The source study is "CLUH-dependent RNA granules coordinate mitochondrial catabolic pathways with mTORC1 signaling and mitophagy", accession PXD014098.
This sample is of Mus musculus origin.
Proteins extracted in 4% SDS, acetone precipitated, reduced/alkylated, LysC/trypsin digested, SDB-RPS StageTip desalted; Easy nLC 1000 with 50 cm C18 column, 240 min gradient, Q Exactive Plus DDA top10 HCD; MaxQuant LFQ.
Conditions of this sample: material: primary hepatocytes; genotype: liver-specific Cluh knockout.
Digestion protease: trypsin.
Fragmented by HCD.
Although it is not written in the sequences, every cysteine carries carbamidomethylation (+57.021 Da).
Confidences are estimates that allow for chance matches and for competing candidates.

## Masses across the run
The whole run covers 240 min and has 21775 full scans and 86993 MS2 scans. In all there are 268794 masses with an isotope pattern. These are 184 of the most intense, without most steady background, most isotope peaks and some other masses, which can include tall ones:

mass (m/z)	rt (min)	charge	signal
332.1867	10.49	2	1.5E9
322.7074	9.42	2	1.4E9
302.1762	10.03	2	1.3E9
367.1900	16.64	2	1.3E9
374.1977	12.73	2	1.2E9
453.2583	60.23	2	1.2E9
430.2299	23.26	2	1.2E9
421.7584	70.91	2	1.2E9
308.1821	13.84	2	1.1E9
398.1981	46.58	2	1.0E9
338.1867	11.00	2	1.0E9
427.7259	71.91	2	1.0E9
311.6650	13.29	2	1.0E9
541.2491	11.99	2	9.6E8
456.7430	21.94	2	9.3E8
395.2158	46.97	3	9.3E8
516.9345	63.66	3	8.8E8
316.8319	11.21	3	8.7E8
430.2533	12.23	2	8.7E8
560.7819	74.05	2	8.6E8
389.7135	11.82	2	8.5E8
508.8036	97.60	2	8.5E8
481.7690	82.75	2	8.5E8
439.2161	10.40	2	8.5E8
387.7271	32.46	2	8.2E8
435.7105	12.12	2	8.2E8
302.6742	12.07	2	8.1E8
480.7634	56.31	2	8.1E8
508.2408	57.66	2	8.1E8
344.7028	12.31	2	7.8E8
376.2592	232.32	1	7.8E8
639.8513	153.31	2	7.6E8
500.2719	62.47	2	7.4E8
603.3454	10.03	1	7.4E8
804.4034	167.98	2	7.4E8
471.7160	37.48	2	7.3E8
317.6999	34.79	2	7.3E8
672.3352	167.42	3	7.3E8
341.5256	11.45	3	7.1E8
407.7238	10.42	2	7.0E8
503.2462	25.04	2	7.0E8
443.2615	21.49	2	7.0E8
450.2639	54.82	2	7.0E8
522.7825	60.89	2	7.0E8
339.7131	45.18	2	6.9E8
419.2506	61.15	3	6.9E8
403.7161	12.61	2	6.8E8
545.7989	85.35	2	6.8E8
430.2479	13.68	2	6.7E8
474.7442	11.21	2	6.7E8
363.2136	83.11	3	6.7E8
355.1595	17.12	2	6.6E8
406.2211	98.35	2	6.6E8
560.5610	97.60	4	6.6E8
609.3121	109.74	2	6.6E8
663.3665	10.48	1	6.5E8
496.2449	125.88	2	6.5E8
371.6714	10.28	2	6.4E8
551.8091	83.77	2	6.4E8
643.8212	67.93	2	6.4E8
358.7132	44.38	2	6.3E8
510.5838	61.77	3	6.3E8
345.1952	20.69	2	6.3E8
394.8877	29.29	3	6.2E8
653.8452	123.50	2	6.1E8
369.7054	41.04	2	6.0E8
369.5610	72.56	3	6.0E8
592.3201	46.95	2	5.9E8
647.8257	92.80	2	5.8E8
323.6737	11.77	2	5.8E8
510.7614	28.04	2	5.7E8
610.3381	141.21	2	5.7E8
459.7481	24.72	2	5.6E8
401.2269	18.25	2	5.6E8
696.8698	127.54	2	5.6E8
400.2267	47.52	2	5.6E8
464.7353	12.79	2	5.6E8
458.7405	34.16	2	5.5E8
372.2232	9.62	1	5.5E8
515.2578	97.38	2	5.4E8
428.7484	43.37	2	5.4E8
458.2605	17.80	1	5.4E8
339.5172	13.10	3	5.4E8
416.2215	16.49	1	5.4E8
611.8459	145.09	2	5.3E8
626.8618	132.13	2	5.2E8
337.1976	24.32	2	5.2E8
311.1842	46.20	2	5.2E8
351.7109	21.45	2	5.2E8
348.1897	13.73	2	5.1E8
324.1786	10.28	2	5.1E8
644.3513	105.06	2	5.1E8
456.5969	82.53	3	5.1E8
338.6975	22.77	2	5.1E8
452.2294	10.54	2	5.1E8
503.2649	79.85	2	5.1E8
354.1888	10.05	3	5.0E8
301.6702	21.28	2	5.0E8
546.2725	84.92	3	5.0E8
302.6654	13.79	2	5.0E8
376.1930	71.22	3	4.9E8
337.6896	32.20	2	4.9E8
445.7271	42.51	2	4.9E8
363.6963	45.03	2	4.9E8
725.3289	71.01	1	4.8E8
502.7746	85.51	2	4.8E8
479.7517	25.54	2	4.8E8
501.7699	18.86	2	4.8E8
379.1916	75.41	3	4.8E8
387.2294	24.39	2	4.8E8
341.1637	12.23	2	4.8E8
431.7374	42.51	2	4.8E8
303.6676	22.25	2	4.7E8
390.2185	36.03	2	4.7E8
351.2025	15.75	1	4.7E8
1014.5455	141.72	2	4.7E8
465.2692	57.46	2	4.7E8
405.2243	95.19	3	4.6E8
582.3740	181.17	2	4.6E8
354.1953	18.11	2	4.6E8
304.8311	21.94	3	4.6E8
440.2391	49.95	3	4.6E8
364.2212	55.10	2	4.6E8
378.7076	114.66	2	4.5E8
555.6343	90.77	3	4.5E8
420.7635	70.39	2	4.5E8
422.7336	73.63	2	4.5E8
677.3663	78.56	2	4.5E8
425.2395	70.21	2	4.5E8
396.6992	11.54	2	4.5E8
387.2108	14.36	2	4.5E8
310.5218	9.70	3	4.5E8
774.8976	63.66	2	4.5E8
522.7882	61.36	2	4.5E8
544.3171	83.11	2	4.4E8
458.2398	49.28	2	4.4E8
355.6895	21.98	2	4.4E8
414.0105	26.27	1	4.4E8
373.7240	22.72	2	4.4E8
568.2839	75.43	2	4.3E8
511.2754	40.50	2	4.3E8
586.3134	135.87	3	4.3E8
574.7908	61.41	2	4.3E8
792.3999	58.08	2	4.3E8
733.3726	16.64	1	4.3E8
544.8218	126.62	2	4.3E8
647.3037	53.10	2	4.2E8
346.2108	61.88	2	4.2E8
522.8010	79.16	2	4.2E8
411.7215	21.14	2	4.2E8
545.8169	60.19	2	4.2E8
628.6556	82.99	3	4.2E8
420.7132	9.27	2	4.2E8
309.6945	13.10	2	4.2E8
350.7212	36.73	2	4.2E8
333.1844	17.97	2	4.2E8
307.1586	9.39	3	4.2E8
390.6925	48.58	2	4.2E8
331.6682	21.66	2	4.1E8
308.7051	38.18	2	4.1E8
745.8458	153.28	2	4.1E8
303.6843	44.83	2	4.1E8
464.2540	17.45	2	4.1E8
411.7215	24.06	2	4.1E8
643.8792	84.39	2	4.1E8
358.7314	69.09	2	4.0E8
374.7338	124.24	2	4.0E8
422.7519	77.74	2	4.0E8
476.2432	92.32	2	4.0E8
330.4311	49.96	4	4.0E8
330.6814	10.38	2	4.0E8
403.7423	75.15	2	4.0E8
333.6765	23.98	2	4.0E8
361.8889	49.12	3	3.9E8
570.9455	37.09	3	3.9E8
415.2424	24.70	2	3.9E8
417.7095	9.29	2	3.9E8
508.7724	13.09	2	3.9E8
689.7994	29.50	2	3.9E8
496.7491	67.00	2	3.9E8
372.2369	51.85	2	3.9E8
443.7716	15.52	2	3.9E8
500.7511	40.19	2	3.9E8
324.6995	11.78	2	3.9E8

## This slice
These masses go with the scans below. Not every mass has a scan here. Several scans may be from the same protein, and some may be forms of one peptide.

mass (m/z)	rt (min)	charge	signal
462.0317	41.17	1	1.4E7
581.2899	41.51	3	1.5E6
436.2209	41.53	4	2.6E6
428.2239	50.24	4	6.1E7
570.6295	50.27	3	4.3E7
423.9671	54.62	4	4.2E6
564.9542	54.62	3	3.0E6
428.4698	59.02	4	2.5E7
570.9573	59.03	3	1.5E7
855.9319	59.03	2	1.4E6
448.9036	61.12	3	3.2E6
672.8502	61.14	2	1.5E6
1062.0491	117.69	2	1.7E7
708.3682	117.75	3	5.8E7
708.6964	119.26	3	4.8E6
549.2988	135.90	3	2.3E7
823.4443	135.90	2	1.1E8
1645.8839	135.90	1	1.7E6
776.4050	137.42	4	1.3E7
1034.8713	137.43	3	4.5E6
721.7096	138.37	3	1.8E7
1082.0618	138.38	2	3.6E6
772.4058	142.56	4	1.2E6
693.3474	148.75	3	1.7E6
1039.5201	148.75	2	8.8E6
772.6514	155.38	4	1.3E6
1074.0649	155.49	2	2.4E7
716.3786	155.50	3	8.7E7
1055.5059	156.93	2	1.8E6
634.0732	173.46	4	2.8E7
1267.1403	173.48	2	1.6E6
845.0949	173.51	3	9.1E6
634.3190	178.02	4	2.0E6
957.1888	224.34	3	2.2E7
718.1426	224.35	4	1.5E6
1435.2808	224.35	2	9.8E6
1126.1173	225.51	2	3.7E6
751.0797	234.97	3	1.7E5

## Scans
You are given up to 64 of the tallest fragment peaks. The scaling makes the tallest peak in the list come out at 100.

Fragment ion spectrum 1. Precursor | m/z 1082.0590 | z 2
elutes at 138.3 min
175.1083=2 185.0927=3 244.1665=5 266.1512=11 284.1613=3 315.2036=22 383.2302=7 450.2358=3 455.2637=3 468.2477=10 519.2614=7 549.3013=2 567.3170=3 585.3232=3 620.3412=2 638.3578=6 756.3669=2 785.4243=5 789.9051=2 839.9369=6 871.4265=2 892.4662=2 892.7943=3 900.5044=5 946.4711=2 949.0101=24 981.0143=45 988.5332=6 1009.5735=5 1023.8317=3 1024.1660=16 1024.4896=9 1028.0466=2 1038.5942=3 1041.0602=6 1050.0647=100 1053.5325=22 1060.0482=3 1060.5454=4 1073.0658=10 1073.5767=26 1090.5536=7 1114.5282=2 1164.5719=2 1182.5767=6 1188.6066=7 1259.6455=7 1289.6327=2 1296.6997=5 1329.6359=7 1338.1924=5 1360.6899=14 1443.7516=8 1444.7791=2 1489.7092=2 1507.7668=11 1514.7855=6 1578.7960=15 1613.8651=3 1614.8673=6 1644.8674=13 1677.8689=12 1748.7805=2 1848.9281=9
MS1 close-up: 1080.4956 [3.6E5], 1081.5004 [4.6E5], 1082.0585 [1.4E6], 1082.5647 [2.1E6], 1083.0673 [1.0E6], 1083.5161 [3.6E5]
Candidate sequences:
#1 TTPSVVAFTADGERLVGM(+15.99)PAK, very high, 99%
Assigned peaks:
ion	m/z
a2	175.1083
b2-18	185.0927
PSV-18 internal	266.1512
PSV internal	284.1613
y3	315.2036
PSVV internal	383.2302
y5-64	455.2637
b5-18	468.2477
y5	519.2614
b6-18	567.3170
b6	585.3232
b7-18	638.3578
b8-18	785.4243
y15^2+	789.9051
y19-64^2+	949.0101
y19^2+	981.0143
precursor-64^2+	1050.0647
precursor-18^2+	1073.0658
y10	1073.5767
b11	1090.5536
y11	1188.6066
y12	1259.6455
y13-64	1296.6997
y13	1360.6899
y14	1507.7668
y15	1578.7960
y16-64	1613.8651
y16-64 iso1	1614.8673
b16	1644.8674
y16	1677.8689
b18	1848.9281

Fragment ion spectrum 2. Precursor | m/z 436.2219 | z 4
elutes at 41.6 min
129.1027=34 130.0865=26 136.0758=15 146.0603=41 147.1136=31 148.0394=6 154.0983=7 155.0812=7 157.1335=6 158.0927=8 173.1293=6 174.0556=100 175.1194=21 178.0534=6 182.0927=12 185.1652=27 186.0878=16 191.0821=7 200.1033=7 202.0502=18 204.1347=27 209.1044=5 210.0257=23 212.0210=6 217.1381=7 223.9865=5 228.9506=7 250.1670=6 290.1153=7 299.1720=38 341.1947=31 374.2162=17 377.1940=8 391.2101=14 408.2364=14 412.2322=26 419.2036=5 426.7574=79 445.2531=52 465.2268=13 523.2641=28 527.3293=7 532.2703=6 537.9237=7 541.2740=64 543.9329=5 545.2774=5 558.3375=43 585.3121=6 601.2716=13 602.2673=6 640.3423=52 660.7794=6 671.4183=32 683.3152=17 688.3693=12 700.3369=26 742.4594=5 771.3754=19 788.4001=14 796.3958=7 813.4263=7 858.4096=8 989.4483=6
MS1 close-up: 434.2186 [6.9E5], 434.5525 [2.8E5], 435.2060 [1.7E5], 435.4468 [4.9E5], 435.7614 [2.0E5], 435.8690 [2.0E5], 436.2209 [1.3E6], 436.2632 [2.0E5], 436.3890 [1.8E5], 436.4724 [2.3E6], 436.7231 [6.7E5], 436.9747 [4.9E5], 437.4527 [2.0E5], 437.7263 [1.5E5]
Candidate sequences:
#1 IVRASNGDAW(+31.99)VEAHGK, high, 90%
Assigned peaks:
ion	m/z
y1-18	129.1027
y1-17	130.0865
y1	147.1136
a2	185.1652
y2	204.1347
y3	341.1947
y4	412.2322
y8^2+	465.2268
y5-18	523.2641
b5	527.3293
y5	541.2740
y6	640.3423
b8-17	796.3958
b8	813.4263
y7	858.4096

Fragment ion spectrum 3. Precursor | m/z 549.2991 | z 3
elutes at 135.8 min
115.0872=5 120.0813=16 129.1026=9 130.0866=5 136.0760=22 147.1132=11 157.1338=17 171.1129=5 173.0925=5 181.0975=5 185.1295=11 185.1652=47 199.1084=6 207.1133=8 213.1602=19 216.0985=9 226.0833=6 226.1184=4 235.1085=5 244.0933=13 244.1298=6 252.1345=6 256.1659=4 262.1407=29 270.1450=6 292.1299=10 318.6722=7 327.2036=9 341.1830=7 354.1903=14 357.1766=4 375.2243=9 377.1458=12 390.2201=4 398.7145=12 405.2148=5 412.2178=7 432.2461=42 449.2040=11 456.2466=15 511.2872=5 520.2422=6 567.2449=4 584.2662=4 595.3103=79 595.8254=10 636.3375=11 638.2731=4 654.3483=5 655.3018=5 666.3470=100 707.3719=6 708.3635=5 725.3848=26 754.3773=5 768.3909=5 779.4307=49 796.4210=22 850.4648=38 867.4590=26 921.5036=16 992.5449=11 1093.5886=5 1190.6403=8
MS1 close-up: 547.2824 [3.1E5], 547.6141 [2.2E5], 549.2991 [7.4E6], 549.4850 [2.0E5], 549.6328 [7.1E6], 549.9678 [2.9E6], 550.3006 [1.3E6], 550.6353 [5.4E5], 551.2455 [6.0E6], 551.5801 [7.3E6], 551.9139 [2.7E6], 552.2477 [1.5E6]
Candidate sequences:
#1 VINEPTAAALAYGLDK, very high, 99%
Assigned peaks:
ion	m/z
y1-18	129.1026
y1-17	130.0866
imm(Y)	136.0760
y1	147.1132
AL-28 internal	157.1338
GL internal	171.1129
TA internal	173.0925
PT-18 internal	181.0975
AL internal	185.1295
a2	185.1652
PT internal	199.1084
AY-28 internal	207.1133
b2	213.1602
NE-28 internal	216.0985
NE-18 internal	226.0833
AY internal	235.1085
NE internal	244.0933
y2-18	244.1298
PTA-18 internal	252.1345
AAL internal	256.1659
y2	262.1407
PTA internal	270.1450
AYG internal	292.1299
b3	327.2036
PTAA internal	341.1830
INE internal	357.1766
y3	375.2243
y7^2+	390.2201
LAYG internal	405.2148
PTAAA internal	412.2178
y4	432.2461
YGLD internal	449.2040
b4	456.2466
y5	595.3103
y12^2+	595.8254
b6-18	636.3375
b6	654.3483
y6	666.3470
b7-18	707.3719
b7-17	708.3635
b7	725.3848
y7	779.4307
b8	796.4210
y8	850.4648
b9	867.4590
y9	921.5036
y10	992.5449
y11	1093.5886
y12	1190.6403

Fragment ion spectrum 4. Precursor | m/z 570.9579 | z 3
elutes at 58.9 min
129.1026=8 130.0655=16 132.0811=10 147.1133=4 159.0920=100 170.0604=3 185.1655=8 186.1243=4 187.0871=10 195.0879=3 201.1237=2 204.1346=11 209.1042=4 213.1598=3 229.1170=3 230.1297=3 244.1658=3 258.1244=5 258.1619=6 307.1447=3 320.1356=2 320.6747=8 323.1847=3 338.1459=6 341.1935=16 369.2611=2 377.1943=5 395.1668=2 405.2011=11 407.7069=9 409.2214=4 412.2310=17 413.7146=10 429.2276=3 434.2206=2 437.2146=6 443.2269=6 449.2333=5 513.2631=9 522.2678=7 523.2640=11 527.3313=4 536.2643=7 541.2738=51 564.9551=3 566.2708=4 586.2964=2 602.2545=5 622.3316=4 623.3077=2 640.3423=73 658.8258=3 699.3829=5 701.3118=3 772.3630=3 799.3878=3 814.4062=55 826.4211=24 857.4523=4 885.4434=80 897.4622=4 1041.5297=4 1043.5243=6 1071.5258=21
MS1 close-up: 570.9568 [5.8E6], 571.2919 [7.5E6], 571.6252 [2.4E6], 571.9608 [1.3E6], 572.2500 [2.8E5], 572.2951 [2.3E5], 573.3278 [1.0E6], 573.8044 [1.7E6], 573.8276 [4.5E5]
Compared with scan 2, the neutral mass is about 31.01 Da lighter. The peaks in common include that scan's b5, y1, y2, y3, y4, y5 and y6.
Candidate sequences:
#1 IVRASN(+0.98)GDAWVEAHGK, high, 95%
Assigned peaks:
ion	m/z
y1-18	129.1026
y1	147.1133
imm(W)	159.0920
a2	185.1655
y2-18	186.1243
HG internal	195.0879
VE-28 internal	201.1237
y2	204.1346
AH internal	209.1042
b2	213.1598
VE internal	229.1170
AW-28 internal	230.1297
AW internal	258.1244
EAH-18 internal	320.1356
y6^2+	320.6747
y3-18	323.1847
EAH internal	338.1459
y3	341.1935
b3	369.2611
EAHG internal	395.1668
y7-17^2+	405.2011
b8^2+	407.7069
y4	412.2310
y7^2+	413.7146
b9-18^2+	434.2206
VEAH internal	437.2146
b9^2+	443.2269
y8^2+	449.2333
y5-18	523.2640
b5	527.3313
b10^2+	536.2643
y5	541.2738
precursor-18^3+	564.9551
y6-18	622.3316
y6	640.3423
b7	699.3829
y15^2+	799.3878
b8	814.4062
y7	826.4211
a9	857.4523
b9	885.4434
y8	897.4622
a10	1043.5243
b10	1071.5258

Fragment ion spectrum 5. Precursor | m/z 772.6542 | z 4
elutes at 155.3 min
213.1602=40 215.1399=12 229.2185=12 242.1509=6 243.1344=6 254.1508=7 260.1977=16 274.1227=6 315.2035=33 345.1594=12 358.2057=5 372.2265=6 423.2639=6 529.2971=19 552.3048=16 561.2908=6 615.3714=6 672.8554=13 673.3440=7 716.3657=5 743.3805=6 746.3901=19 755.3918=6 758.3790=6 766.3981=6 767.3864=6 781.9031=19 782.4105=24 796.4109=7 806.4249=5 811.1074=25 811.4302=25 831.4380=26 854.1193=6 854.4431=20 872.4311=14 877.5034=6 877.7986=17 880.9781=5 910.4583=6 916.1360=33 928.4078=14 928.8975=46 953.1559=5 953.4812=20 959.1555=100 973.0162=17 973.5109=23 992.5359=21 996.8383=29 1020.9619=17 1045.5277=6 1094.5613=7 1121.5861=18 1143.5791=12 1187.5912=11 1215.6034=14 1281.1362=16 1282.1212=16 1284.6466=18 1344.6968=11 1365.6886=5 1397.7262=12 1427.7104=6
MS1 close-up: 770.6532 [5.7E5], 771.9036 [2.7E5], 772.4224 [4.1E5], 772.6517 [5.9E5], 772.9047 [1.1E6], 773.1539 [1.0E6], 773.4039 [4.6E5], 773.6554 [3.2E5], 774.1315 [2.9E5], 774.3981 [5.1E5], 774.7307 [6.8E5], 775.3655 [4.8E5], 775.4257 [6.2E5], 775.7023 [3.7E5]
Candidate sequences:
#1 VLEN(+0.98)AEGARTTPSVVAFTADGERLVGMPAK, low, 55%
#2 VLENAEGARTTPSVVAFTADGERLVGMPAK selected as M+1, very low, 35%
Assigned peaks for the leading candidate:
ion	m/z
b2	213.1602
LE-28 internal	215.1399
LE internal	243.1344
y3	315.2035
y7^2+	358.2057
y10^2+	529.2971
y13^2+	672.8554
y21^3+	716.3657
y14^2+	746.3901
y15^2+	781.9031
y15^2+ iso1	782.4105
y24^3+	811.1074
y16^2+	831.4380
y25^3+	854.1193
y26^3+	877.7986
y17^2+	880.9781
y27^3+	916.1360
y28^3+	959.1555
y19^2+	973.0162
y19^2+ iso1	973.5109
y29^3+	996.8383
b11	1143.5791
b25-17^2+	1284.6466
y13	1344.6968

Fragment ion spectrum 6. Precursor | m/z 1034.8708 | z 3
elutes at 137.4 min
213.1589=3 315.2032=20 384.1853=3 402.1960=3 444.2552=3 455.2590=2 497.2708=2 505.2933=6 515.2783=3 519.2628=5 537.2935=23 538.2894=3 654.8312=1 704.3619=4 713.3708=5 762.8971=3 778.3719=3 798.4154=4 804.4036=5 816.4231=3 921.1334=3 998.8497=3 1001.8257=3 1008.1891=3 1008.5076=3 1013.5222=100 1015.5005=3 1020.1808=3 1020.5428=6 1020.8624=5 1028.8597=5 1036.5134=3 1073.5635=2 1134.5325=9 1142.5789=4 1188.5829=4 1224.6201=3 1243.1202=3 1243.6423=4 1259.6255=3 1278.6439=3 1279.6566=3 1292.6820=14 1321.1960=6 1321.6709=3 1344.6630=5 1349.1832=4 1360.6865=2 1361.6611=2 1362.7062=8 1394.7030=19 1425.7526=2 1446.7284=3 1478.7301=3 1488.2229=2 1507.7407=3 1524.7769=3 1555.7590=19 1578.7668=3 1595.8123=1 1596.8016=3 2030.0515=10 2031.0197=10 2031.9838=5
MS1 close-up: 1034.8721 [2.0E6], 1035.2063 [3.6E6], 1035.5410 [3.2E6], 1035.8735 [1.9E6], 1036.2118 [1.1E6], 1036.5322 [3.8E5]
Relative to scan 1, this peptide measures about 939.49 Da heavier. The peaks in common include scan 1's y3, y5, y10, y11, y12, y13, y14 and y15. Shifted by that mass: that scan's b6 to 1524.7769 (b15 here), b11 to 2030.0515 (b20 here).
Candidate sequences:
#1 VLENAEGARTTPSVVAFTADGERLVGM(+15.99)PAK, very high, 99%
Assigned peaks:
ion	m/z
b2	213.1589
y3	315.2032
y8^2+	444.2552
y5-64	455.2590
y5	519.2628
y10^2+	537.2935
b13-18^2+	654.8312
b14-18^2+	704.3619
b14^2+	713.3708
b15^2+	762.8971
b16^2+	798.4154
y27^3+	921.1334
precursor-64^3+	1013.5222
b20^2+	1015.5005
precursor-18^3+	1028.8597
y10	1073.5635
b11	1142.5789
y11	1188.5829
b24^2+	1243.1202
y12	1259.6255
y25-18^2+	1279.6566
b25^2+	1292.6820
b26^2+	1321.1960
y13	1360.6865
b27^2+	1394.7030
b14	1425.7526
b29^2+	1478.7301
y14	1507.7407
b15	1524.7769
y15	1578.7668
b16	1595.8123
b20	2030.0515

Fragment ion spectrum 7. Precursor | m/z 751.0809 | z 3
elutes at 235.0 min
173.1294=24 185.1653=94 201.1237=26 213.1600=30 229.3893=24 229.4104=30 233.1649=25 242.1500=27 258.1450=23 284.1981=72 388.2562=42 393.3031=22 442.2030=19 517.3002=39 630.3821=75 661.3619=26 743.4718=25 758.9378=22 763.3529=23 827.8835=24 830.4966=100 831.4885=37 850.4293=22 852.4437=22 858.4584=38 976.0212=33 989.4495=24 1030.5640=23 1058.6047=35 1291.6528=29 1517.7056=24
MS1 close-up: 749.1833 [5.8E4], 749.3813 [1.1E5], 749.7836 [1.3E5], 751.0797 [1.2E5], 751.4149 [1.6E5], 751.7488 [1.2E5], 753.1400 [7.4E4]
Candidate sequences:
#1 VIAVYDLGGGTFDISILEIQK, high, 90%
Assigned peaks:
ion	m/z
IS-28 internal	173.1294
a2	185.1653
IS internal	201.1237
b2	213.1600
IQ internal	242.1500
y2-17	258.1450
b3	284.1981
y3	388.2562
y4	517.3002
y5	630.3821
b6	661.3619
y6	743.4718
y7	830.4966
y18-17^2+	976.0212
y9	1058.6047

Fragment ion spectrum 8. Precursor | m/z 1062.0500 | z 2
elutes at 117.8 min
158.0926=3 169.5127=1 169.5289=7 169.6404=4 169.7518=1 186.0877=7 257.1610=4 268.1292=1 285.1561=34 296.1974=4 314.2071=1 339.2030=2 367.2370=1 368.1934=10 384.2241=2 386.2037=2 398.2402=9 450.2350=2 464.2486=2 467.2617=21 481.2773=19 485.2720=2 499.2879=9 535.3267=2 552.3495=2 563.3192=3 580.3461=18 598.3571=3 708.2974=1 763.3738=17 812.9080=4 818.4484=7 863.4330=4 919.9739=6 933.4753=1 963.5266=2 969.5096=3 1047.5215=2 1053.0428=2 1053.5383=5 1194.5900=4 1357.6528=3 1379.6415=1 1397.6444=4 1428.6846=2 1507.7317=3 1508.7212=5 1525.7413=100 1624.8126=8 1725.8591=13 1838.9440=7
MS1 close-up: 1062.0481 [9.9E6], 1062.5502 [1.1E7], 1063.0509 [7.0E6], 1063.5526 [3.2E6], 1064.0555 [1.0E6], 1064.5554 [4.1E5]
Candidate sequences:
#1 NAVITVPAYFNDSQRQATK, very high, 99%
Assigned peaks:
ion	m/z
a2	158.0926
b2	186.0877
a3	257.1610
b3-17	268.1292
b3	285.1561
VIT-18 internal	296.1974
VIT internal	314.2071
b4	398.2402
b5-18	481.2773
b5	499.2879
b6-18	580.3461
b6	598.3571
PAYFND internal	708.2974
y13^2+	763.3738
y14^2+	812.9080
y7	818.4484
y15^2+	863.4330
y16^2+	919.9739
y8	933.4753
y17^2+	969.5096
y9	1047.5215
precursor-18^2+	1053.0428
precursor-17^2+	1053.5383
y10	1194.5900
y11	1357.6528
y12	1428.6846
y13-18	1507.7317
y13-17	1508.7212
y13	1525.7413
y14	1624.8126
y15	1725.8591
y16	1838.9440

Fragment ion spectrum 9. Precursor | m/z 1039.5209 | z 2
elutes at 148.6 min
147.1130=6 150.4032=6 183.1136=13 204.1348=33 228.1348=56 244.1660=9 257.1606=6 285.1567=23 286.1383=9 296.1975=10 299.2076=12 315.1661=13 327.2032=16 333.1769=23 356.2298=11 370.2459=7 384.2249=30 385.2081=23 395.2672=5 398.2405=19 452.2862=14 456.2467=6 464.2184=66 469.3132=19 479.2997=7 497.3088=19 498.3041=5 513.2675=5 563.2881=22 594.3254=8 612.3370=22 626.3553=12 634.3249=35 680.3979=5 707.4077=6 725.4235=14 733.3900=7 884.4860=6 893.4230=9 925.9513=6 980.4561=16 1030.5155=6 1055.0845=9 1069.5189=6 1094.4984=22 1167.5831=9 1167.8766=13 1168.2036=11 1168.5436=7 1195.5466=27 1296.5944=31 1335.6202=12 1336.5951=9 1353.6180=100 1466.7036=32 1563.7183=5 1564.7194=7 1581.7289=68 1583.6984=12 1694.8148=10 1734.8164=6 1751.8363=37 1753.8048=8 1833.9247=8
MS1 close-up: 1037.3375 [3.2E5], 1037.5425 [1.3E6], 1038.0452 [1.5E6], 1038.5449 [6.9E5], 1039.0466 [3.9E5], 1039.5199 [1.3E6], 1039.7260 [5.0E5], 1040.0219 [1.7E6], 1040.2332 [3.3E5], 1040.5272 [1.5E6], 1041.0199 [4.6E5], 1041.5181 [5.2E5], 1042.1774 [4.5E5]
Candidate sequences:
#1 GAVVGIDLGTTNSCVAVMEGK, very high, 99%
Assigned peaks:
ion	m/z
y1	147.1130
y2	204.1348
b3	228.1348
GID internal	286.1383
a4	299.2076
y3-18	315.1661
b4	327.2032
y3	333.1769
a5	356.2298
b5	384.2249
VGID internal	385.2081
y4	464.2184
a6	469.3132
b6-18	479.2997
b6	497.3088
y5	563.2881
b7-18	594.3254
b7	612.3370
y6	634.3249
b8-18	707.4077
b8	725.4235
y7	733.3900
y8	893.4230
y18^2+	925.9513
y9	980.4561
precursor-18^2+	1030.5155
y10	1094.4984
y11	1195.5466
y12	1296.5944
y13-17	1336.5951
y13	1353.6180
y14	1466.7036
y15-18	1563.7183
y15-18 iso1	1564.7194
y15	1581.7289
y16	1694.8148
y17-17	1734.8164
y17	1751.8363

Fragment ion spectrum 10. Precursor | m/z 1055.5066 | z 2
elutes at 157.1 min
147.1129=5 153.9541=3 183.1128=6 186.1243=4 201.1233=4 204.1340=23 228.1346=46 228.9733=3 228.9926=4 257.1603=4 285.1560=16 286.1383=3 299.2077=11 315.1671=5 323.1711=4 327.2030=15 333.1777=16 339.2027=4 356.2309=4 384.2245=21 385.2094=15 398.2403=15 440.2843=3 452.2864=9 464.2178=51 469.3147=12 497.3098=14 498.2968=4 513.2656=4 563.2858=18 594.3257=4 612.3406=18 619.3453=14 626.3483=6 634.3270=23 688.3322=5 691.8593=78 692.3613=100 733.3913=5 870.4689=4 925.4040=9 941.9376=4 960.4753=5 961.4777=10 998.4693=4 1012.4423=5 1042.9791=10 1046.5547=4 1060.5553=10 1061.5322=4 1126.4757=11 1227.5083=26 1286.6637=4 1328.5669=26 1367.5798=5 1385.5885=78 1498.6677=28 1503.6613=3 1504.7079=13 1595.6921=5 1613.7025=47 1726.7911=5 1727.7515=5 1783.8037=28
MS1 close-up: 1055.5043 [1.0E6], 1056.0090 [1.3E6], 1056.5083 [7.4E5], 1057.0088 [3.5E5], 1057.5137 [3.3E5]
Candidate sequences: no peptide assigned

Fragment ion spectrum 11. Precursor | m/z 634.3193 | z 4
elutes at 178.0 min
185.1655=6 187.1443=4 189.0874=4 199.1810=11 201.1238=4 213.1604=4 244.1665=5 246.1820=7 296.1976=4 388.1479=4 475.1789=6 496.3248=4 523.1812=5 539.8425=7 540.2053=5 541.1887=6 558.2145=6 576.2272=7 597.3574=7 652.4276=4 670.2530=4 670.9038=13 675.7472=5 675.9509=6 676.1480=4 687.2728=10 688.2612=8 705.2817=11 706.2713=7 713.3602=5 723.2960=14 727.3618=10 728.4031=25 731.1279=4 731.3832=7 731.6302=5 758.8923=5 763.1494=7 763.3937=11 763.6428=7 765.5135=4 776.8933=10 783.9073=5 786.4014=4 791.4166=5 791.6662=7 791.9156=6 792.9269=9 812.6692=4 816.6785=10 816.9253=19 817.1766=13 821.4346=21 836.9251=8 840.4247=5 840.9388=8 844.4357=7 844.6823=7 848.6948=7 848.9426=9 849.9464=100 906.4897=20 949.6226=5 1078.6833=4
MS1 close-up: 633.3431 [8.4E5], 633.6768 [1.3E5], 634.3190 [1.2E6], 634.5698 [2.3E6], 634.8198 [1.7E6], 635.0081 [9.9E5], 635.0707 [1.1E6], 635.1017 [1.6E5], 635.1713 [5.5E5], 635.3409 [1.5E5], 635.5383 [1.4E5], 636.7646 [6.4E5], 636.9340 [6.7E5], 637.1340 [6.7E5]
Candidate sequences:
#1 STNGDTFLGGEDFDQ(+0.98)ALLRHIVK, very high, 98%
Assigned peaks:
ion	m/z
IV-28 internal	185.1655
b2	189.0874
IV internal	213.1604
y2	246.1820
TNGD internal	388.1479
b5	475.1789
y4	496.3248
y9^2+	539.8425
b6-18	558.2145
b6	576.2272
y10^2+	597.3574
y5	652.4276
b7-18	705.2817
b7-17	706.2713
b7	723.2960
y12^2+	728.4031
y6	765.5135
y13^2+	792.9269
y14^2+	821.4346
y15-18^2+	840.9388
y15^2+	849.9464
y16^2+	906.4897
y9	1078.6833

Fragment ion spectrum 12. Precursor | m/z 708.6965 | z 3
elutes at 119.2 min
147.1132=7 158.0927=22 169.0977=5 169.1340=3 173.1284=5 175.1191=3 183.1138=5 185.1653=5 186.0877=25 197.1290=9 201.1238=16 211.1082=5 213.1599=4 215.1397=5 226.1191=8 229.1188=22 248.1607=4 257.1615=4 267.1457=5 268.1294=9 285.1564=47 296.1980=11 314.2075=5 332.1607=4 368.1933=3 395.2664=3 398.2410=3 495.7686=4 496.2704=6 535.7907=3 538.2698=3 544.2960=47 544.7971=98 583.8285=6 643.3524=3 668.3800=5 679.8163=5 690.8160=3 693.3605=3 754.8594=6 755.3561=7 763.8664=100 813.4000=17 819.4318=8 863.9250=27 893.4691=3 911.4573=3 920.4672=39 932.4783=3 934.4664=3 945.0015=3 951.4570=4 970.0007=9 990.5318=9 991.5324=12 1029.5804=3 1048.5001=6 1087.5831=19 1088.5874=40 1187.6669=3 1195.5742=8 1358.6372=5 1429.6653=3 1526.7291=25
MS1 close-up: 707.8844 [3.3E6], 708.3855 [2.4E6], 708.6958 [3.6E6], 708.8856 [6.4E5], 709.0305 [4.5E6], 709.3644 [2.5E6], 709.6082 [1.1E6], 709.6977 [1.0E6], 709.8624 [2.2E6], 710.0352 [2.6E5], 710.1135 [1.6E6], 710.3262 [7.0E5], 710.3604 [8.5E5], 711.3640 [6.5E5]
Candidate sequences:
#1 NAVITVPAYFNDSQ(+0.98)RQATK, low, 50%
#2 NAVITVPAYFNDSQRQ(+0.98)ATK, low, 45%
Assigned peaks for the leading candidate:
ion	m/z
y1	147.1132
a2	158.0927
PA internal	169.0977
VP-28 internal	169.1340
TV-28 internal	173.1284
TV-18 internal	183.1138
VI-28 internal	185.1653
b2	186.0877
VP internal	197.1290
TV internal	201.1238
VI internal	213.1599
IT internal	215.1397
y2	248.1607
a3	257.1615
b3-18	267.1457
b3-17	268.1294
b3	285.1564
VIT-18 internal	296.1980
VIT internal	314.2075
PAY internal	332.1607
b4	398.2410
y11^2+	679.8163
y13-18^2+	754.8594
y13-17^2+	755.3561
y13^2+	763.8664
y14^2+	813.4000
y7	819.4318
y15^2+	863.9250
y16-18^2+	911.4573
y16^2+	920.4672
y8	934.4664
y17^2+	970.0007
y9	1048.5001
y10	1195.5742
y11	1358.6372
y12	1429.6653
y13	1526.7291

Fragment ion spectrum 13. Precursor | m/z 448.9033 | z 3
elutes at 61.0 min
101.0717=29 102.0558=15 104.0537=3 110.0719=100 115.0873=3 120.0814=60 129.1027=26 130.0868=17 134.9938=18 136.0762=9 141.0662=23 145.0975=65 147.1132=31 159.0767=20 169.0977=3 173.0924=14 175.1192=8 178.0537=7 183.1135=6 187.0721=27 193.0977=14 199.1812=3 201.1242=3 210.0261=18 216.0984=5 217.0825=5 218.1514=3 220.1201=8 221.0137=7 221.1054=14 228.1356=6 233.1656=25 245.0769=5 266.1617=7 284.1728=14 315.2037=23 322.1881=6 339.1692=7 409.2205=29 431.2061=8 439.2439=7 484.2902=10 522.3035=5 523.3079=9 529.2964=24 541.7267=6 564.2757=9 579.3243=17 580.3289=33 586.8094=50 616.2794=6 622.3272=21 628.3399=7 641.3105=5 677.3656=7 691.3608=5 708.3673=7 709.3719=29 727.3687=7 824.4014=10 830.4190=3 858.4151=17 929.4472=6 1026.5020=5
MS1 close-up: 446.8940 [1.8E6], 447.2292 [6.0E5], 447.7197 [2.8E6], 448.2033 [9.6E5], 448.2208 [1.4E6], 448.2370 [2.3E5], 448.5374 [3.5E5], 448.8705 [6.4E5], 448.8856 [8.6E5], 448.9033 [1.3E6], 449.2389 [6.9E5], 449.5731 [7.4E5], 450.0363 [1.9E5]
Candidate sequences:
#1 TADGERLVGMPAK, very high, 99%
Assigned peaks:
ion	m/z
imm(E)	102.0558
imm(M)	104.0537
y1-18	129.1027
y1-17	130.0868
a2	145.0975
y1	147.1132
b2	173.0924
y2-17	201.1242
y2	218.1514
y3	315.2037
y10^2+	529.2964
b11^2+	564.2757
y11^2+	586.8094
y12^2+	622.3272

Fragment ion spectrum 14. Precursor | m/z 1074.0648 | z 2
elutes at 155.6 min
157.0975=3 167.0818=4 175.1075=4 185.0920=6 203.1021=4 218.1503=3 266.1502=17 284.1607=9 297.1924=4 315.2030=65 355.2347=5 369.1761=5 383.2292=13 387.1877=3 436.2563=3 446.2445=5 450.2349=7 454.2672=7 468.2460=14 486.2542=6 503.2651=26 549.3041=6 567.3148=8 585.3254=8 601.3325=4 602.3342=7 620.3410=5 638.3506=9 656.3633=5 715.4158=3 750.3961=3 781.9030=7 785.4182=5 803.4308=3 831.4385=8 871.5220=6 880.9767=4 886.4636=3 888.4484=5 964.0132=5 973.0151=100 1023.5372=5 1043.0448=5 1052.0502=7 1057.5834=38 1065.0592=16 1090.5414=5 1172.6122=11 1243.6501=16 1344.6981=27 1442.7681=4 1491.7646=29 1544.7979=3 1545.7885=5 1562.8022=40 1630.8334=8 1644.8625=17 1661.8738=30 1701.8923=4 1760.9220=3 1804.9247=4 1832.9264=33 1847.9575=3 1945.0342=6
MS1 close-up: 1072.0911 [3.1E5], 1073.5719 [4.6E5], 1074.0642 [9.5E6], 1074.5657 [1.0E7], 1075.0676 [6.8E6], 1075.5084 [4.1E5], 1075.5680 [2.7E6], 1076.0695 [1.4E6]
Compared with scan 1, this peptide measures about 15.99 Da lighter. Shared peaks include that scan's b6, b11, b16 and y3. Shifted by that mass: that scan's b18 to 1832.9264, y5 to 503.2651, y10 to 1057.5834, y11 to 1172.6122, y12 to 1243.6501.
Candidate sequences:
#1 TTPSVVAFTADGERLVGMPAK, very high, 99%
Assigned peaks:
ion	m/z
VG internal	157.0975
a2	175.1075
b2-18	185.0920
b2	203.1021
y2	218.1503
PSV-18 internal	266.1502
PSV internal	284.1607
y3-18	297.1924
y3	315.2030
b4-18	369.1761
PSVV internal	383.2292
b4	387.1877
y4	446.2445
PSVVA internal	454.2672
b5-18	468.2460
b5	486.2542
y5	503.2651
b6-18	567.3148
b6	585.3254
PSVVAF internal	601.3325
y6	602.3342
b7-18	638.3506
b7	656.3633
y7	715.4158
y15^2+	781.9030
b8-18	785.4182
b8	803.4308
y16^2+	831.4385
y8	871.5220
y17^2+	880.9767
b9-18	886.4636
y19-18^2+	964.0132
y19^2+	973.0151
y20^2+	1023.5372
y10	1057.5834
precursor-18^2+	1065.0592
b11	1090.5414
y11	1172.6122
y12	1243.6501
y13	1344.6981
y14	1491.7646
y15-18	1544.7979
b15	1545.7885
y15	1562.8022
b16	1644.8625
y16	1661.8738
b17	1701.8923
y17	1760.9220
a18	1804.9247
b18	1832.9264
y18	1847.9575
y19	1945.0342

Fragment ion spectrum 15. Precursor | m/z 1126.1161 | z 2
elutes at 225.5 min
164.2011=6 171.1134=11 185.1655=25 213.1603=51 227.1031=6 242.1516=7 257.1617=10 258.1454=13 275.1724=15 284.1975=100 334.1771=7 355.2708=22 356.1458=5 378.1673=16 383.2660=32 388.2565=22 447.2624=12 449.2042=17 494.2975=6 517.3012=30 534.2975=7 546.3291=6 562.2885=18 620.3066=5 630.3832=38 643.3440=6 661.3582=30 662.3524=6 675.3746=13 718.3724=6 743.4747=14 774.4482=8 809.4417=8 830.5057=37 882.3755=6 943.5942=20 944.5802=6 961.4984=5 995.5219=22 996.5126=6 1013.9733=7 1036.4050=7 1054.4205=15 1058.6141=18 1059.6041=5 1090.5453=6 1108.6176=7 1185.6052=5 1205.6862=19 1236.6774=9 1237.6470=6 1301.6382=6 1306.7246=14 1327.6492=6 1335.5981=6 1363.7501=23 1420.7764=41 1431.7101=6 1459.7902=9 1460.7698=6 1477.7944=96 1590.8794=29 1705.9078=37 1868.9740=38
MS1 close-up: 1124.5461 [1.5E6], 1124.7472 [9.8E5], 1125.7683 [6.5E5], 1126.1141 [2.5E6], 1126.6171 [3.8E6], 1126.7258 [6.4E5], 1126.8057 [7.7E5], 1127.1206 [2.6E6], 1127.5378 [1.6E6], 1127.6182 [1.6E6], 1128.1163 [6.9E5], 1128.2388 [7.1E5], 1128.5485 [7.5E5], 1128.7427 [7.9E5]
Same neutral mass as scan 7, in a different charge state, but 10 min earlier. Shared peaks include scan 7's b3, b6, y3, y4, y5, y6, y7 and y9.
Candidate sequences:
#1 VIAVYDLGGGTFDISILEIQK, very high, 99%
Assigned peaks:
ion	m/z
AV internal	171.1134
a2	185.1655
b2	213.1603
IQ internal	242.1516
y2-18	257.1617
y2-17	258.1454
y2	275.1724
b3	284.1975
AVY internal	334.1771
a4	355.2708
VYD internal	378.1673
b4	383.2660
y3	388.2565
IAVY internal	447.2624
AVYD internal	449.2042
y4	517.3012
b5	546.3291
y5	630.3832
b6-18	643.3440
b6	661.3582
y6	743.4747
b7	774.4482
y7	830.5057
y8	943.5942
y9	1058.6141
y10	1205.6862
y11	1306.7246
y12	1363.7501
y13	1420.7764
y14-18	1459.7902
y14-17	1460.7698
y14	1477.7944
y15	1590.8794
y16	1705.9078
y17	1868.9740

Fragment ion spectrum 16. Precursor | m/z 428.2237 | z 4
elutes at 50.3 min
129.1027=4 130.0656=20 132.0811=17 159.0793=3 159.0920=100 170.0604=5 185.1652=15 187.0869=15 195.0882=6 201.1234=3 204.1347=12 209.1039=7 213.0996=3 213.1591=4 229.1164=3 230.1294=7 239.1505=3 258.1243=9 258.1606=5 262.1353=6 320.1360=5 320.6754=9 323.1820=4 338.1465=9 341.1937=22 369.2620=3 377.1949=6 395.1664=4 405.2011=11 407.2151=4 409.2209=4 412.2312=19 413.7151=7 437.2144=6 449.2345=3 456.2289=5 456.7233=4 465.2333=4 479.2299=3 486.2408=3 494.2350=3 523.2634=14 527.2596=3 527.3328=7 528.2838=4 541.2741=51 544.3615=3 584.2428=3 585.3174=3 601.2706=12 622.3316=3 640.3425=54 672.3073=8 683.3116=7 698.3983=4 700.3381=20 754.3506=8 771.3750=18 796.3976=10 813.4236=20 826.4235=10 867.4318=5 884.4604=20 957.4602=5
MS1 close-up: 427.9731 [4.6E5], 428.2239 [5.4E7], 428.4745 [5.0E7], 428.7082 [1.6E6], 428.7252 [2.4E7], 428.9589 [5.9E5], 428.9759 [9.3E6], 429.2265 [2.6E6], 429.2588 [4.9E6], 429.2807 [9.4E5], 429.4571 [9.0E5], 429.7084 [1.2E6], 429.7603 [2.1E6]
Compared with scan 4, this peptide measures about 0.99 Da lighter. Recurring here: that scan's y3, y4, y5, y6, y6^2+, y7, y7^2+ and y8^2+. Shifted by that mass, divided by the ion's charge: that scan's b7 to 698.3983, b8 to 813.4236, b8^2+ to 407.2151, b9 to 884.4604.
Candidate sequences:
#1 IVRASNGDAWVEAHGK, very high, 99%
Assigned peaks:
ion	m/z
y1-18	129.1027
imm(W)	159.0920
a2	185.1652
HG internal	195.0882
y2	204.1347
AH internal	209.1039
b2	213.1591
AW-28 internal	230.1294
AW internal	258.1243
y5-18^2+	262.1353
EAH-18 internal	320.1360
y6^2+	320.6754
y3-18	323.1820
EAH internal	338.1465
y3	341.1937
b3	369.2620
EAHG internal	395.1664
y7-17^2+	405.2011
b8^2+	407.2151
y4	412.2312
y7^2+	413.7151
VEAH internal	437.2144
y8^2+	449.2345
y5-18	523.2634
b10-17^2+	527.2596
b5	527.3328
y5	541.2741
y6-18	622.3316
y6	640.3425
b7	698.3983
b8-17	796.3976
b8	813.4236
y7	826.4235
b9-17	867.4318
b9	884.4604

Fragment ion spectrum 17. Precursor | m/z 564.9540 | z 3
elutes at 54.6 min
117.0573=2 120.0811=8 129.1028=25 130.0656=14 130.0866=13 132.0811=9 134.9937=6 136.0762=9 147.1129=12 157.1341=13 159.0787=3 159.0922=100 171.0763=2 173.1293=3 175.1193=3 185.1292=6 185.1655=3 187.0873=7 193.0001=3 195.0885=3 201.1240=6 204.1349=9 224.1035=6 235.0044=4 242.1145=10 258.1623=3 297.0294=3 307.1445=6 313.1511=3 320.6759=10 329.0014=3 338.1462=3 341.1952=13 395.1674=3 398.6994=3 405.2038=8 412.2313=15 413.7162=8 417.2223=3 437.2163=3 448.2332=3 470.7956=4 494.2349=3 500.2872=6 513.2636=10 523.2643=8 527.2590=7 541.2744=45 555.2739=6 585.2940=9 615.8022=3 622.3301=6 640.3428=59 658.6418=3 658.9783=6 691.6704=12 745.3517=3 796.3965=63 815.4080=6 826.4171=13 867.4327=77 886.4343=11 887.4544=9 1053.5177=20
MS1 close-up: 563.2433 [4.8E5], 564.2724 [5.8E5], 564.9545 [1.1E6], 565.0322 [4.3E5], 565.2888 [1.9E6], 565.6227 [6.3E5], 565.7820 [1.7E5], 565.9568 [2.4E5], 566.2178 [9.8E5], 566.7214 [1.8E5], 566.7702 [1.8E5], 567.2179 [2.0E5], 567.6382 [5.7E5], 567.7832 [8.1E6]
Against scan 16, the neutral mass is about 17.03 Da lighter. Shared peaks include scan 16's y2, y3, y4, y5, y6, y6^2+, y7 and y7^2+. Shifted by that mass, divided by the ion's charge: scan 16's b8 to 796.3965, b8^2+ to 398.6994, b9 to 867.4327.
Candidate sequences:
#1 IVRASN(-17.03)GDAWVEAHGK, moderate, 65%
Assigned peaks:
ion	m/z
y1-18	129.1028
y1-17	130.0866
y1	147.1129
AS internal	159.0787
imm(W)	159.0922
a2	185.1655
HG internal	195.0885
y2	204.1349
y6^2+	320.6759
EAH internal	338.1462
y3	341.1952
EAHG internal	395.1674
b8^2+	398.6994
y7-17^2+	405.2038
y4	412.2313
y7^2+	413.7162
VEAH internal	437.2163
y14^3+	494.2349
y5-18	523.2643
b10^2+	527.2590
y5	541.2744
y6-18	622.3301
y6	640.3428
b14^2+	745.3517
b8	796.3965
y7	826.4171
b9	867.4327
b10	1053.5177

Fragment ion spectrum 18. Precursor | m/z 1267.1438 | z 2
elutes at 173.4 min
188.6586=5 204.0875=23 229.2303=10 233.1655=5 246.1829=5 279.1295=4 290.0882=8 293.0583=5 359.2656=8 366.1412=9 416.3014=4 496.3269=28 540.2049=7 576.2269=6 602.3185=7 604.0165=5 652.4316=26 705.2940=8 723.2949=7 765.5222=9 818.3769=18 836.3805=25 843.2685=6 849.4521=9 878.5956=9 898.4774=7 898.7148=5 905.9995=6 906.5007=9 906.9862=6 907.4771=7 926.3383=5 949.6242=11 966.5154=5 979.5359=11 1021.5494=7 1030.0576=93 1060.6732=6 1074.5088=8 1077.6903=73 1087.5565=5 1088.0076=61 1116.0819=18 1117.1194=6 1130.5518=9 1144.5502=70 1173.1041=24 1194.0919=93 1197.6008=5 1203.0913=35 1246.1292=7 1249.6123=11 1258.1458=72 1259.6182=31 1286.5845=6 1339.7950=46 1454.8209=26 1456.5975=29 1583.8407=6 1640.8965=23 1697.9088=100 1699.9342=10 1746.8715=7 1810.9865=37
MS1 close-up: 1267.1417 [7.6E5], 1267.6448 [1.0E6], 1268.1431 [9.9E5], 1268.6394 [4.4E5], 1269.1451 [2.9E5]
Compared with scan 11, this peptide measures about 0.98 Da lighter. Shared peaks include scan 11's b6, b7, y2, y4, y5 and y6. Moved by the same mass, divided by the ion's charge: scan 11's y9 to 1077.6903, y15^2+ to 849.4521, y16^2+ to 905.9995.
Candidate sequences:
#1 STNGDTFLGGEDFDQALLRHIVK, very high, 99%
Assigned peaks:
ion	m/z
y2	246.1829
y3	359.2656
y4	496.3269
b6	576.2269
y5	652.4316
b7-18	705.2940
b7	723.2949
y6	765.5222
b8-18	818.3769
b8	836.3805
y15^2+	849.4521
y7	878.5956
y16^2+	905.9995
y16^2+ iso1	906.5007
y8	949.6242
y17^2+	979.5359
y18-17^2+	1021.5494
y18^2+	1030.0576
y9-17	1060.6732
y9	1077.6903
y19^2+	1087.5565
b20^2+	1088.0076
y20^2+	1116.0819
b21^2+	1144.5502
y21^2+	1173.1041
b22^2+	1194.0919
precursor-18^2+	1258.1458
y11	1339.7950
y12	1454.8209
b14	1456.5975
y13	1583.8407
y14	1640.8965
y15	1697.9088
y16	1810.9865

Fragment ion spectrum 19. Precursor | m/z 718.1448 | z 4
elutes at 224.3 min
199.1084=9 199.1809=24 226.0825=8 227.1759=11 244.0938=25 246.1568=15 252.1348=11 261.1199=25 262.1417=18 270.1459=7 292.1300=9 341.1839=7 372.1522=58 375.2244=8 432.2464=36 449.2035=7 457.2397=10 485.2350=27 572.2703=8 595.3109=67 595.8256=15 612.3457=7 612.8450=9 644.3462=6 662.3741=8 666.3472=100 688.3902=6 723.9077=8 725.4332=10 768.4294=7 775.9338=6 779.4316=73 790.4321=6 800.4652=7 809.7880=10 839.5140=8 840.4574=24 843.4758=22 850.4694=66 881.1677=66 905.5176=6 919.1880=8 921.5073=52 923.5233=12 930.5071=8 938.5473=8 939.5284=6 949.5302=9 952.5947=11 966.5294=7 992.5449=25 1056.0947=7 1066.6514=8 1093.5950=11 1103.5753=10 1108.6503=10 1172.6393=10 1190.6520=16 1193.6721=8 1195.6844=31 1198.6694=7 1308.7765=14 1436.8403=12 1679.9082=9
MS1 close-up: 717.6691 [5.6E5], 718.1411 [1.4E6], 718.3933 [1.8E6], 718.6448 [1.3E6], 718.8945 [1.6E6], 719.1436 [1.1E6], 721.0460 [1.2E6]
Relative to scan 3, this peptide measures about 1223.67 Da heavier. The peaks in common include that scan's y6, y7, y8, y9, y10, y11, y12 and y12^2+. Moved by the same mass: that scan's b4 to 1679.9082 (b16 here).
Candidate sequences:
#1 DAGQISGLNVLRVINEPTAAALAYGLDK, very high, 99%
Assigned peaks:
ion	m/z
PT internal	199.1084
b3-18	226.0825
b3	244.0938
PTA-18 internal	252.1348
y2	262.1417
PTA internal	270.1459
AYG internal	292.1300
PTAA internal	341.1839
b4	372.1522
y3	375.2244
y4	432.2464
YGLD internal	449.2035
a5	457.2397
b5	485.2350
b6	572.2703
y5	595.3109
y12^2+	595.8256
b12^2+	612.8450
b13^2+	662.3741
y6	666.3472
b15^2+	775.9338
y7	779.4316
b16^2+	840.4574
y8	850.4694
y9	921.5073
b18-18^2+	930.5071
y18-17^2+	949.5302
y10	992.5449
y11	1093.5950
y12-18	1172.6393
y12	1190.6520
b16	1679.9082

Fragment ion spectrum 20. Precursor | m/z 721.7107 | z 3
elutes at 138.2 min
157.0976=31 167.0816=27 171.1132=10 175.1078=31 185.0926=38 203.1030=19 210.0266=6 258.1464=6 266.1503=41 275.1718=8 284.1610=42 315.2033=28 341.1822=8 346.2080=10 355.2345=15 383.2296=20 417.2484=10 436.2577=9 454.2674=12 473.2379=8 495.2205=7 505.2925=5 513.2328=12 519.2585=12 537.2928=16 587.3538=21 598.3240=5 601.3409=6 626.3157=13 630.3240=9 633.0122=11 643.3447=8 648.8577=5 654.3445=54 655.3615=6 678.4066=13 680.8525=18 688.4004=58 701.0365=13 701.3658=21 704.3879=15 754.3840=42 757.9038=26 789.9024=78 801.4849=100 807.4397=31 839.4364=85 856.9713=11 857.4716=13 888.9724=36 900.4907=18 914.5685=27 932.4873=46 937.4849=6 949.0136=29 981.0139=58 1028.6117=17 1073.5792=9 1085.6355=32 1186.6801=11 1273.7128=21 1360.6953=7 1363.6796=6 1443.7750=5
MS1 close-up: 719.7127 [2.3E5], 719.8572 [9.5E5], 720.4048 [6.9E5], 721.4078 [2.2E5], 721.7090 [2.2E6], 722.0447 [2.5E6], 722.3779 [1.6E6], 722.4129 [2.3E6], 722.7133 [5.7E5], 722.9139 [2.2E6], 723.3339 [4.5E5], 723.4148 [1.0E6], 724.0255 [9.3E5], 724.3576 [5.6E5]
Same neutral mass as scan 1, in a different charge state and at about the same time. The peaks in common include scan 1's y3, y5, y10, y13, y15^2+ and y19^2+.
Candidate sequences:
#1 TTPSVVAFTADGERLVGM(+15.99)PAK, very high, 99%
Assigned peaks:
ion	m/z
a2	175.1078
b2-18	185.0926
b2	203.1030
PSV-18 internal	266.1503
PSV internal	284.1610
y3	315.2033
PSVV internal	383.2296
VVAF internal	417.2484
PSVVA internal	454.2674
y10-64^2+	505.2925
y5	519.2585
y10^2+	537.2928
y12-64^2+	598.3240
y12^2+	630.3240
y19^3+	654.3445
y13^2+	680.8525
y14^2+	754.3840
y15-64^2+	757.9038
y15^2+	789.9024
y16-64^2+	807.4397
y16^2+	839.4364
y17-64^2+	856.9713
y17-64^2+ iso1	857.4716
y17^2+	888.9724
y18-64^2+	900.4907
y18^2+	932.4873
y19-64^2+	949.0136
y19^2+	981.0139
y10	1073.5792
y13	1360.6953

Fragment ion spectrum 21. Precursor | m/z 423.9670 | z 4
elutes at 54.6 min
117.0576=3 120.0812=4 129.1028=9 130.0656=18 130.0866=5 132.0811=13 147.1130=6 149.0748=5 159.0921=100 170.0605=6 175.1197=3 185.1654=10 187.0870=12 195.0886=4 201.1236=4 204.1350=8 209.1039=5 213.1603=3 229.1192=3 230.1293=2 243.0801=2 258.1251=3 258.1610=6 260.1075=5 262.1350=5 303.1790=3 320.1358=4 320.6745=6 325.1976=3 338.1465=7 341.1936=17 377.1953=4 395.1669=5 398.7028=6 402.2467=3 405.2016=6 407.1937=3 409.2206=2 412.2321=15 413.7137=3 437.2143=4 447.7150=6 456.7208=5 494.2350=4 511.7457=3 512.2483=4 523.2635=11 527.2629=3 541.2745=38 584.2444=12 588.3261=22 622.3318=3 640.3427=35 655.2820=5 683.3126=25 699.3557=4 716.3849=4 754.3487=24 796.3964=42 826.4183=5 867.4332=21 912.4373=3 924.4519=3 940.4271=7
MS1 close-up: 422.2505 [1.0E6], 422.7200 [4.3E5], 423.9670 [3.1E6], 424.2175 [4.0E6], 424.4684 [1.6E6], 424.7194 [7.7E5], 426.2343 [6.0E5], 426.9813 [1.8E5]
Compared with scan 16, the neutral mass is about 17.03 Da lighter. Shared peaks include scan 16's y2, y3, y4, y5, y6, y6^2+, y7 and y7^2+. Moved by the same mass, divided by the ion's charge: that scan's b8 to 796.3964, b8^2+ to 398.7028, b9 to 867.4332.
Candidate sequences:
#1 IVRASN(-17.03)GDAWVEAHGK, moderate, 65%
Assigned peaks:
ion	m/z
y1-18	129.1028
y1-17	130.0866
y1	147.1130
imm(W)	159.0921
a2	185.1654
HG internal	195.0886
VE-28 internal	201.1236
y2	204.1350
AH internal	209.1039
b2	213.1603
VE internal	229.1192
AW-28 internal	230.1293
AW internal	258.1251
y5-18^2+	262.1350
EAH-18 internal	320.1358
y6^2+	320.6745
EAH internal	338.1465
y3	341.1936
EAHG internal	395.1669
b8^2+	398.7028
y7-17^2+	405.2016
y4	412.2321
y7^2+	413.7137
VEAH internal	437.2143
y14^3+	494.2350
y5-18	523.2635
b10^2+	527.2629
y5	541.2745
y6-18	622.3318
y6	640.3427
b8	796.3964
y7	826.4183
b9	867.4332

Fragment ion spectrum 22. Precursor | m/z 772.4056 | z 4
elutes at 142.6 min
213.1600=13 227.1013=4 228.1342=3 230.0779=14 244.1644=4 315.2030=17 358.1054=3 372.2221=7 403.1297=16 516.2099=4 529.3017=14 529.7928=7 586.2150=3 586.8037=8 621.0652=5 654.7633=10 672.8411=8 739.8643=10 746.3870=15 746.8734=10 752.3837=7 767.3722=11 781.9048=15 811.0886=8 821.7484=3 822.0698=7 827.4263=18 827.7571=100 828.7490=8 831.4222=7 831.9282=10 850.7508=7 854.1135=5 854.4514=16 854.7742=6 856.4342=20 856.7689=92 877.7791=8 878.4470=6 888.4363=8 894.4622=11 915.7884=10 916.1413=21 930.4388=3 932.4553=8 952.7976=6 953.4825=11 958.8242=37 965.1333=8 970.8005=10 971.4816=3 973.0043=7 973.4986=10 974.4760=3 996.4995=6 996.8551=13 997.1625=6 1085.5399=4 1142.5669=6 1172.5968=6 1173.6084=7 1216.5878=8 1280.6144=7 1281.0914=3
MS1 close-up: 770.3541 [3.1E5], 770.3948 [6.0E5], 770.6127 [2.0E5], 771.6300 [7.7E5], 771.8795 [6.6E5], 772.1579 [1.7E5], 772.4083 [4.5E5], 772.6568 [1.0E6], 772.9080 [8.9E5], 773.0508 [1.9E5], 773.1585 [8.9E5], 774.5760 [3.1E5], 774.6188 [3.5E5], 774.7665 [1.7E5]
Relative to scan 6, this peptide measures about 16.00 Da lighter. Shared peaks include that scan's b2, b11 and y3. Shifted by that mass, divided by the ion's charge: that scan's y10^2+ to 529.3017, y11 to 1172.5968, y27^3+ to 915.7884.
Candidate sequences:
#1 VLENAEGARTTPSVVAFTADGERLVGMPAK, high, 90%
Assigned peaks:
ion	m/z
b2	213.1600
y3	315.2030
y10^2+	529.3017
y11^2+	586.8037
y13^2+	672.8411
y14^2+	746.3870
b8-17	767.3722
y15^2+	781.9048
y24^3+	811.0886
y16^2+	831.4222
y16^2+ iso1	831.9282
y25^3+	854.1135
y26^3+	877.7791
y27^3+	915.7884
y28^3+	958.8242
y19^2+	973.0043
y19^2+ iso1	973.4986
y29^3+	996.4995
b11	1142.5669
y11	1172.5968
y11 iso1	1173.6084

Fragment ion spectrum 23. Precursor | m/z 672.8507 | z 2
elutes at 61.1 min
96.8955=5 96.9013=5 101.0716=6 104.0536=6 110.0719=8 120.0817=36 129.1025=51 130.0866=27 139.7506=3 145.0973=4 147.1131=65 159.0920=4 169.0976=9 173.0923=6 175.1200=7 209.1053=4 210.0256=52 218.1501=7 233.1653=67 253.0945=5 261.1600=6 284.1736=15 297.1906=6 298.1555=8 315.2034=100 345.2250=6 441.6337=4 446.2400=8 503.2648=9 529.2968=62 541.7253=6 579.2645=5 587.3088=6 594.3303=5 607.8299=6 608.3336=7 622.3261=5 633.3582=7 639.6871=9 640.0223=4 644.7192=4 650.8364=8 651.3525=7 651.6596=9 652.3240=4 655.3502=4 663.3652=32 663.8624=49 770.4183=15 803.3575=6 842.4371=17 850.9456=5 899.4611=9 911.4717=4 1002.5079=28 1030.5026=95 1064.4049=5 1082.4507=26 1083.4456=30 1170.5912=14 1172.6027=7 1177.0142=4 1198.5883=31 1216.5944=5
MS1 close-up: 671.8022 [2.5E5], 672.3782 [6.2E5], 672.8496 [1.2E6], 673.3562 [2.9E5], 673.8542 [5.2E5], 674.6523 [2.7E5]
The same neutral mass as scan 13, in a different charge state and at about the same time. Recurring here: that scan's b2, y1, y2, y3, y10^2+ and y12^2+.
Candidate sequences:
#1 TADGERLVGMPAK, very high, 99%
Assigned peaks:
ion	m/z
imm(M)	104.0536
y1-18	129.1025
y1-17	130.0866
a2	145.0973
y1	147.1131
PA internal	169.0976
b2	173.0923
y2	218.1501
y3-18	297.1906
y3	315.2034
y4	446.2400
y5	503.2648
y10^2+	529.2968
y12^2+	622.3261
b8	842.4371
b9	899.4611
a10	1002.5079
b10	1030.5026
a12	1170.5912
y11	1172.6027
b12	1198.5883

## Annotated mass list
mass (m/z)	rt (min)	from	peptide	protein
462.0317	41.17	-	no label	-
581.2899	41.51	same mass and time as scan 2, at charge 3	IVRASNGDAW(+31.99)VEAHGK	Hspa9
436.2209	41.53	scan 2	IVRASNGDAW(+31.99)VEAHGK	Hspa9
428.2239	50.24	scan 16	IVRASNGDAWVEAHGK	Hspa9
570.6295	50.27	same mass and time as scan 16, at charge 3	IVRASNGDAWVEAHGK	Hspa9
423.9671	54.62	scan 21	IVRASN(-17.03)GDAWVEAHGK (uncertain)	Hspa9, if the peptide is right
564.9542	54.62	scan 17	IVRASN(-17.03)GDAWVEAHGK (uncertain)	Hspa9, if the peptide is right
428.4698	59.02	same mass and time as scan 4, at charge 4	IVRASN(+0.98)GDAWVEAHGK	Hspa9
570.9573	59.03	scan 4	IVRASN(+0.98)GDAWVEAHGK	Hspa9
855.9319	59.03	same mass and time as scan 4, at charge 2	IVRASN(+0.98)GDAWVEAHGK	Hspa9
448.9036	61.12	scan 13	TADGERLVGMPAK	Hspa9
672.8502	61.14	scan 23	TADGERLVGMPAK	Hspa9
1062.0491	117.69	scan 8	NAVITVPAYFNDSQRQATK	Hspa9 (or a close relative)
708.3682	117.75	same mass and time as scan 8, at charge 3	NAVITVPAYFNDSQRQATK	Hspa9 (or a close relative)
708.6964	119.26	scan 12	NAVITVPAYFNDSQ(+0.98)RQATK (site uncertain)	Hspa9 (or a close relative)
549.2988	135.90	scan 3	VINEPTAAALAYGLDK	Hspa9
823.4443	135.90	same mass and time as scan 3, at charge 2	VINEPTAAALAYGLDK	Hspa9
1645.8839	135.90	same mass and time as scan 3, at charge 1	VINEPTAAALAYGLDK	Hspa9
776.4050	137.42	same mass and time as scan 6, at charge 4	VLENAEGARTTPSVVAFTADGERLVGM(+15.99)PAK	Hspa9
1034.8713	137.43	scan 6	VLENAEGARTTPSVVAFTADGERLVGM(+15.99)PAK	Hspa9
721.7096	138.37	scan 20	TTPSVVAFTADGERLVGM(+15.99)PAK	Hspa9
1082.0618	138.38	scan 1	TTPSVVAFTADGERLVGM(+15.99)PAK	Hspa9
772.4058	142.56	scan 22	VLENAEGARTTPSVVAFTADGERLVGMPAK	Hspa9
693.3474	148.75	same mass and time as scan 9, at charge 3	GAVVGIDLGTTNSCVAVMEGK	Hspa9
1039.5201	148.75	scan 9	GAVVGIDLGTTNSCVAVMEGK	Hspa9
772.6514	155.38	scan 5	VLEN(+0.98)AEGARTTPSVVAFTADGERLVGMPAK (modification uncertain)	Hspa9
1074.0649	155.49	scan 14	TTPSVVAFTADGERLVGMPAK	Hspa9
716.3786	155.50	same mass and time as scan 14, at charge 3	TTPSVVAFTADGERLVGMPAK	Hspa9
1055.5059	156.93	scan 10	no label	-
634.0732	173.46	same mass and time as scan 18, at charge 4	STNGDTFLGGEDFDQALLRHIVK	Hspa9
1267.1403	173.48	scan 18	STNGDTFLGGEDFDQALLRHIVK	Hspa9
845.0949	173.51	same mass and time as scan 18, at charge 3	STNGDTFLGGEDFDQALLRHIVK	Hspa9
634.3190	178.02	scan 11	STNGDTFLGGEDFDQ(+0.98)ALLRHIVK	Hspa9
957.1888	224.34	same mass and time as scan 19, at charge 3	DAGQISGLNVLRVINEPTAAALAYGLDK	Hspa9
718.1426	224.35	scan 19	DAGQISGLNVLRVINEPTAAALAYGLDK	Hspa9
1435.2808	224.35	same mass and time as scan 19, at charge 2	DAGQISGLNVLRVINEPTAAALAYGLDK	Hspa9
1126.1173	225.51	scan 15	VIAVYDLGGGTFDISILEIQK	Hspa9
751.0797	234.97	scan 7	VIAVYDLGGGTFDISILEIQK	Hspa9

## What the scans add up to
- Scans 1, 2, 3, 4, 5, 6, 7, 8, 9, 11, 12, 13, 14, 15, 16, 18, 19, 20, 22 and 23: 10 peptides of Stress-70 protein, mitochondrial (Hspa9, P38647). These scans cover residues 53-73, 77-106, 144-159, 188-234, 239-259 and 266-288 of its 679 residues. 1 of the peptides could also come from a close relative. Scans 17 and 21 may belong here too.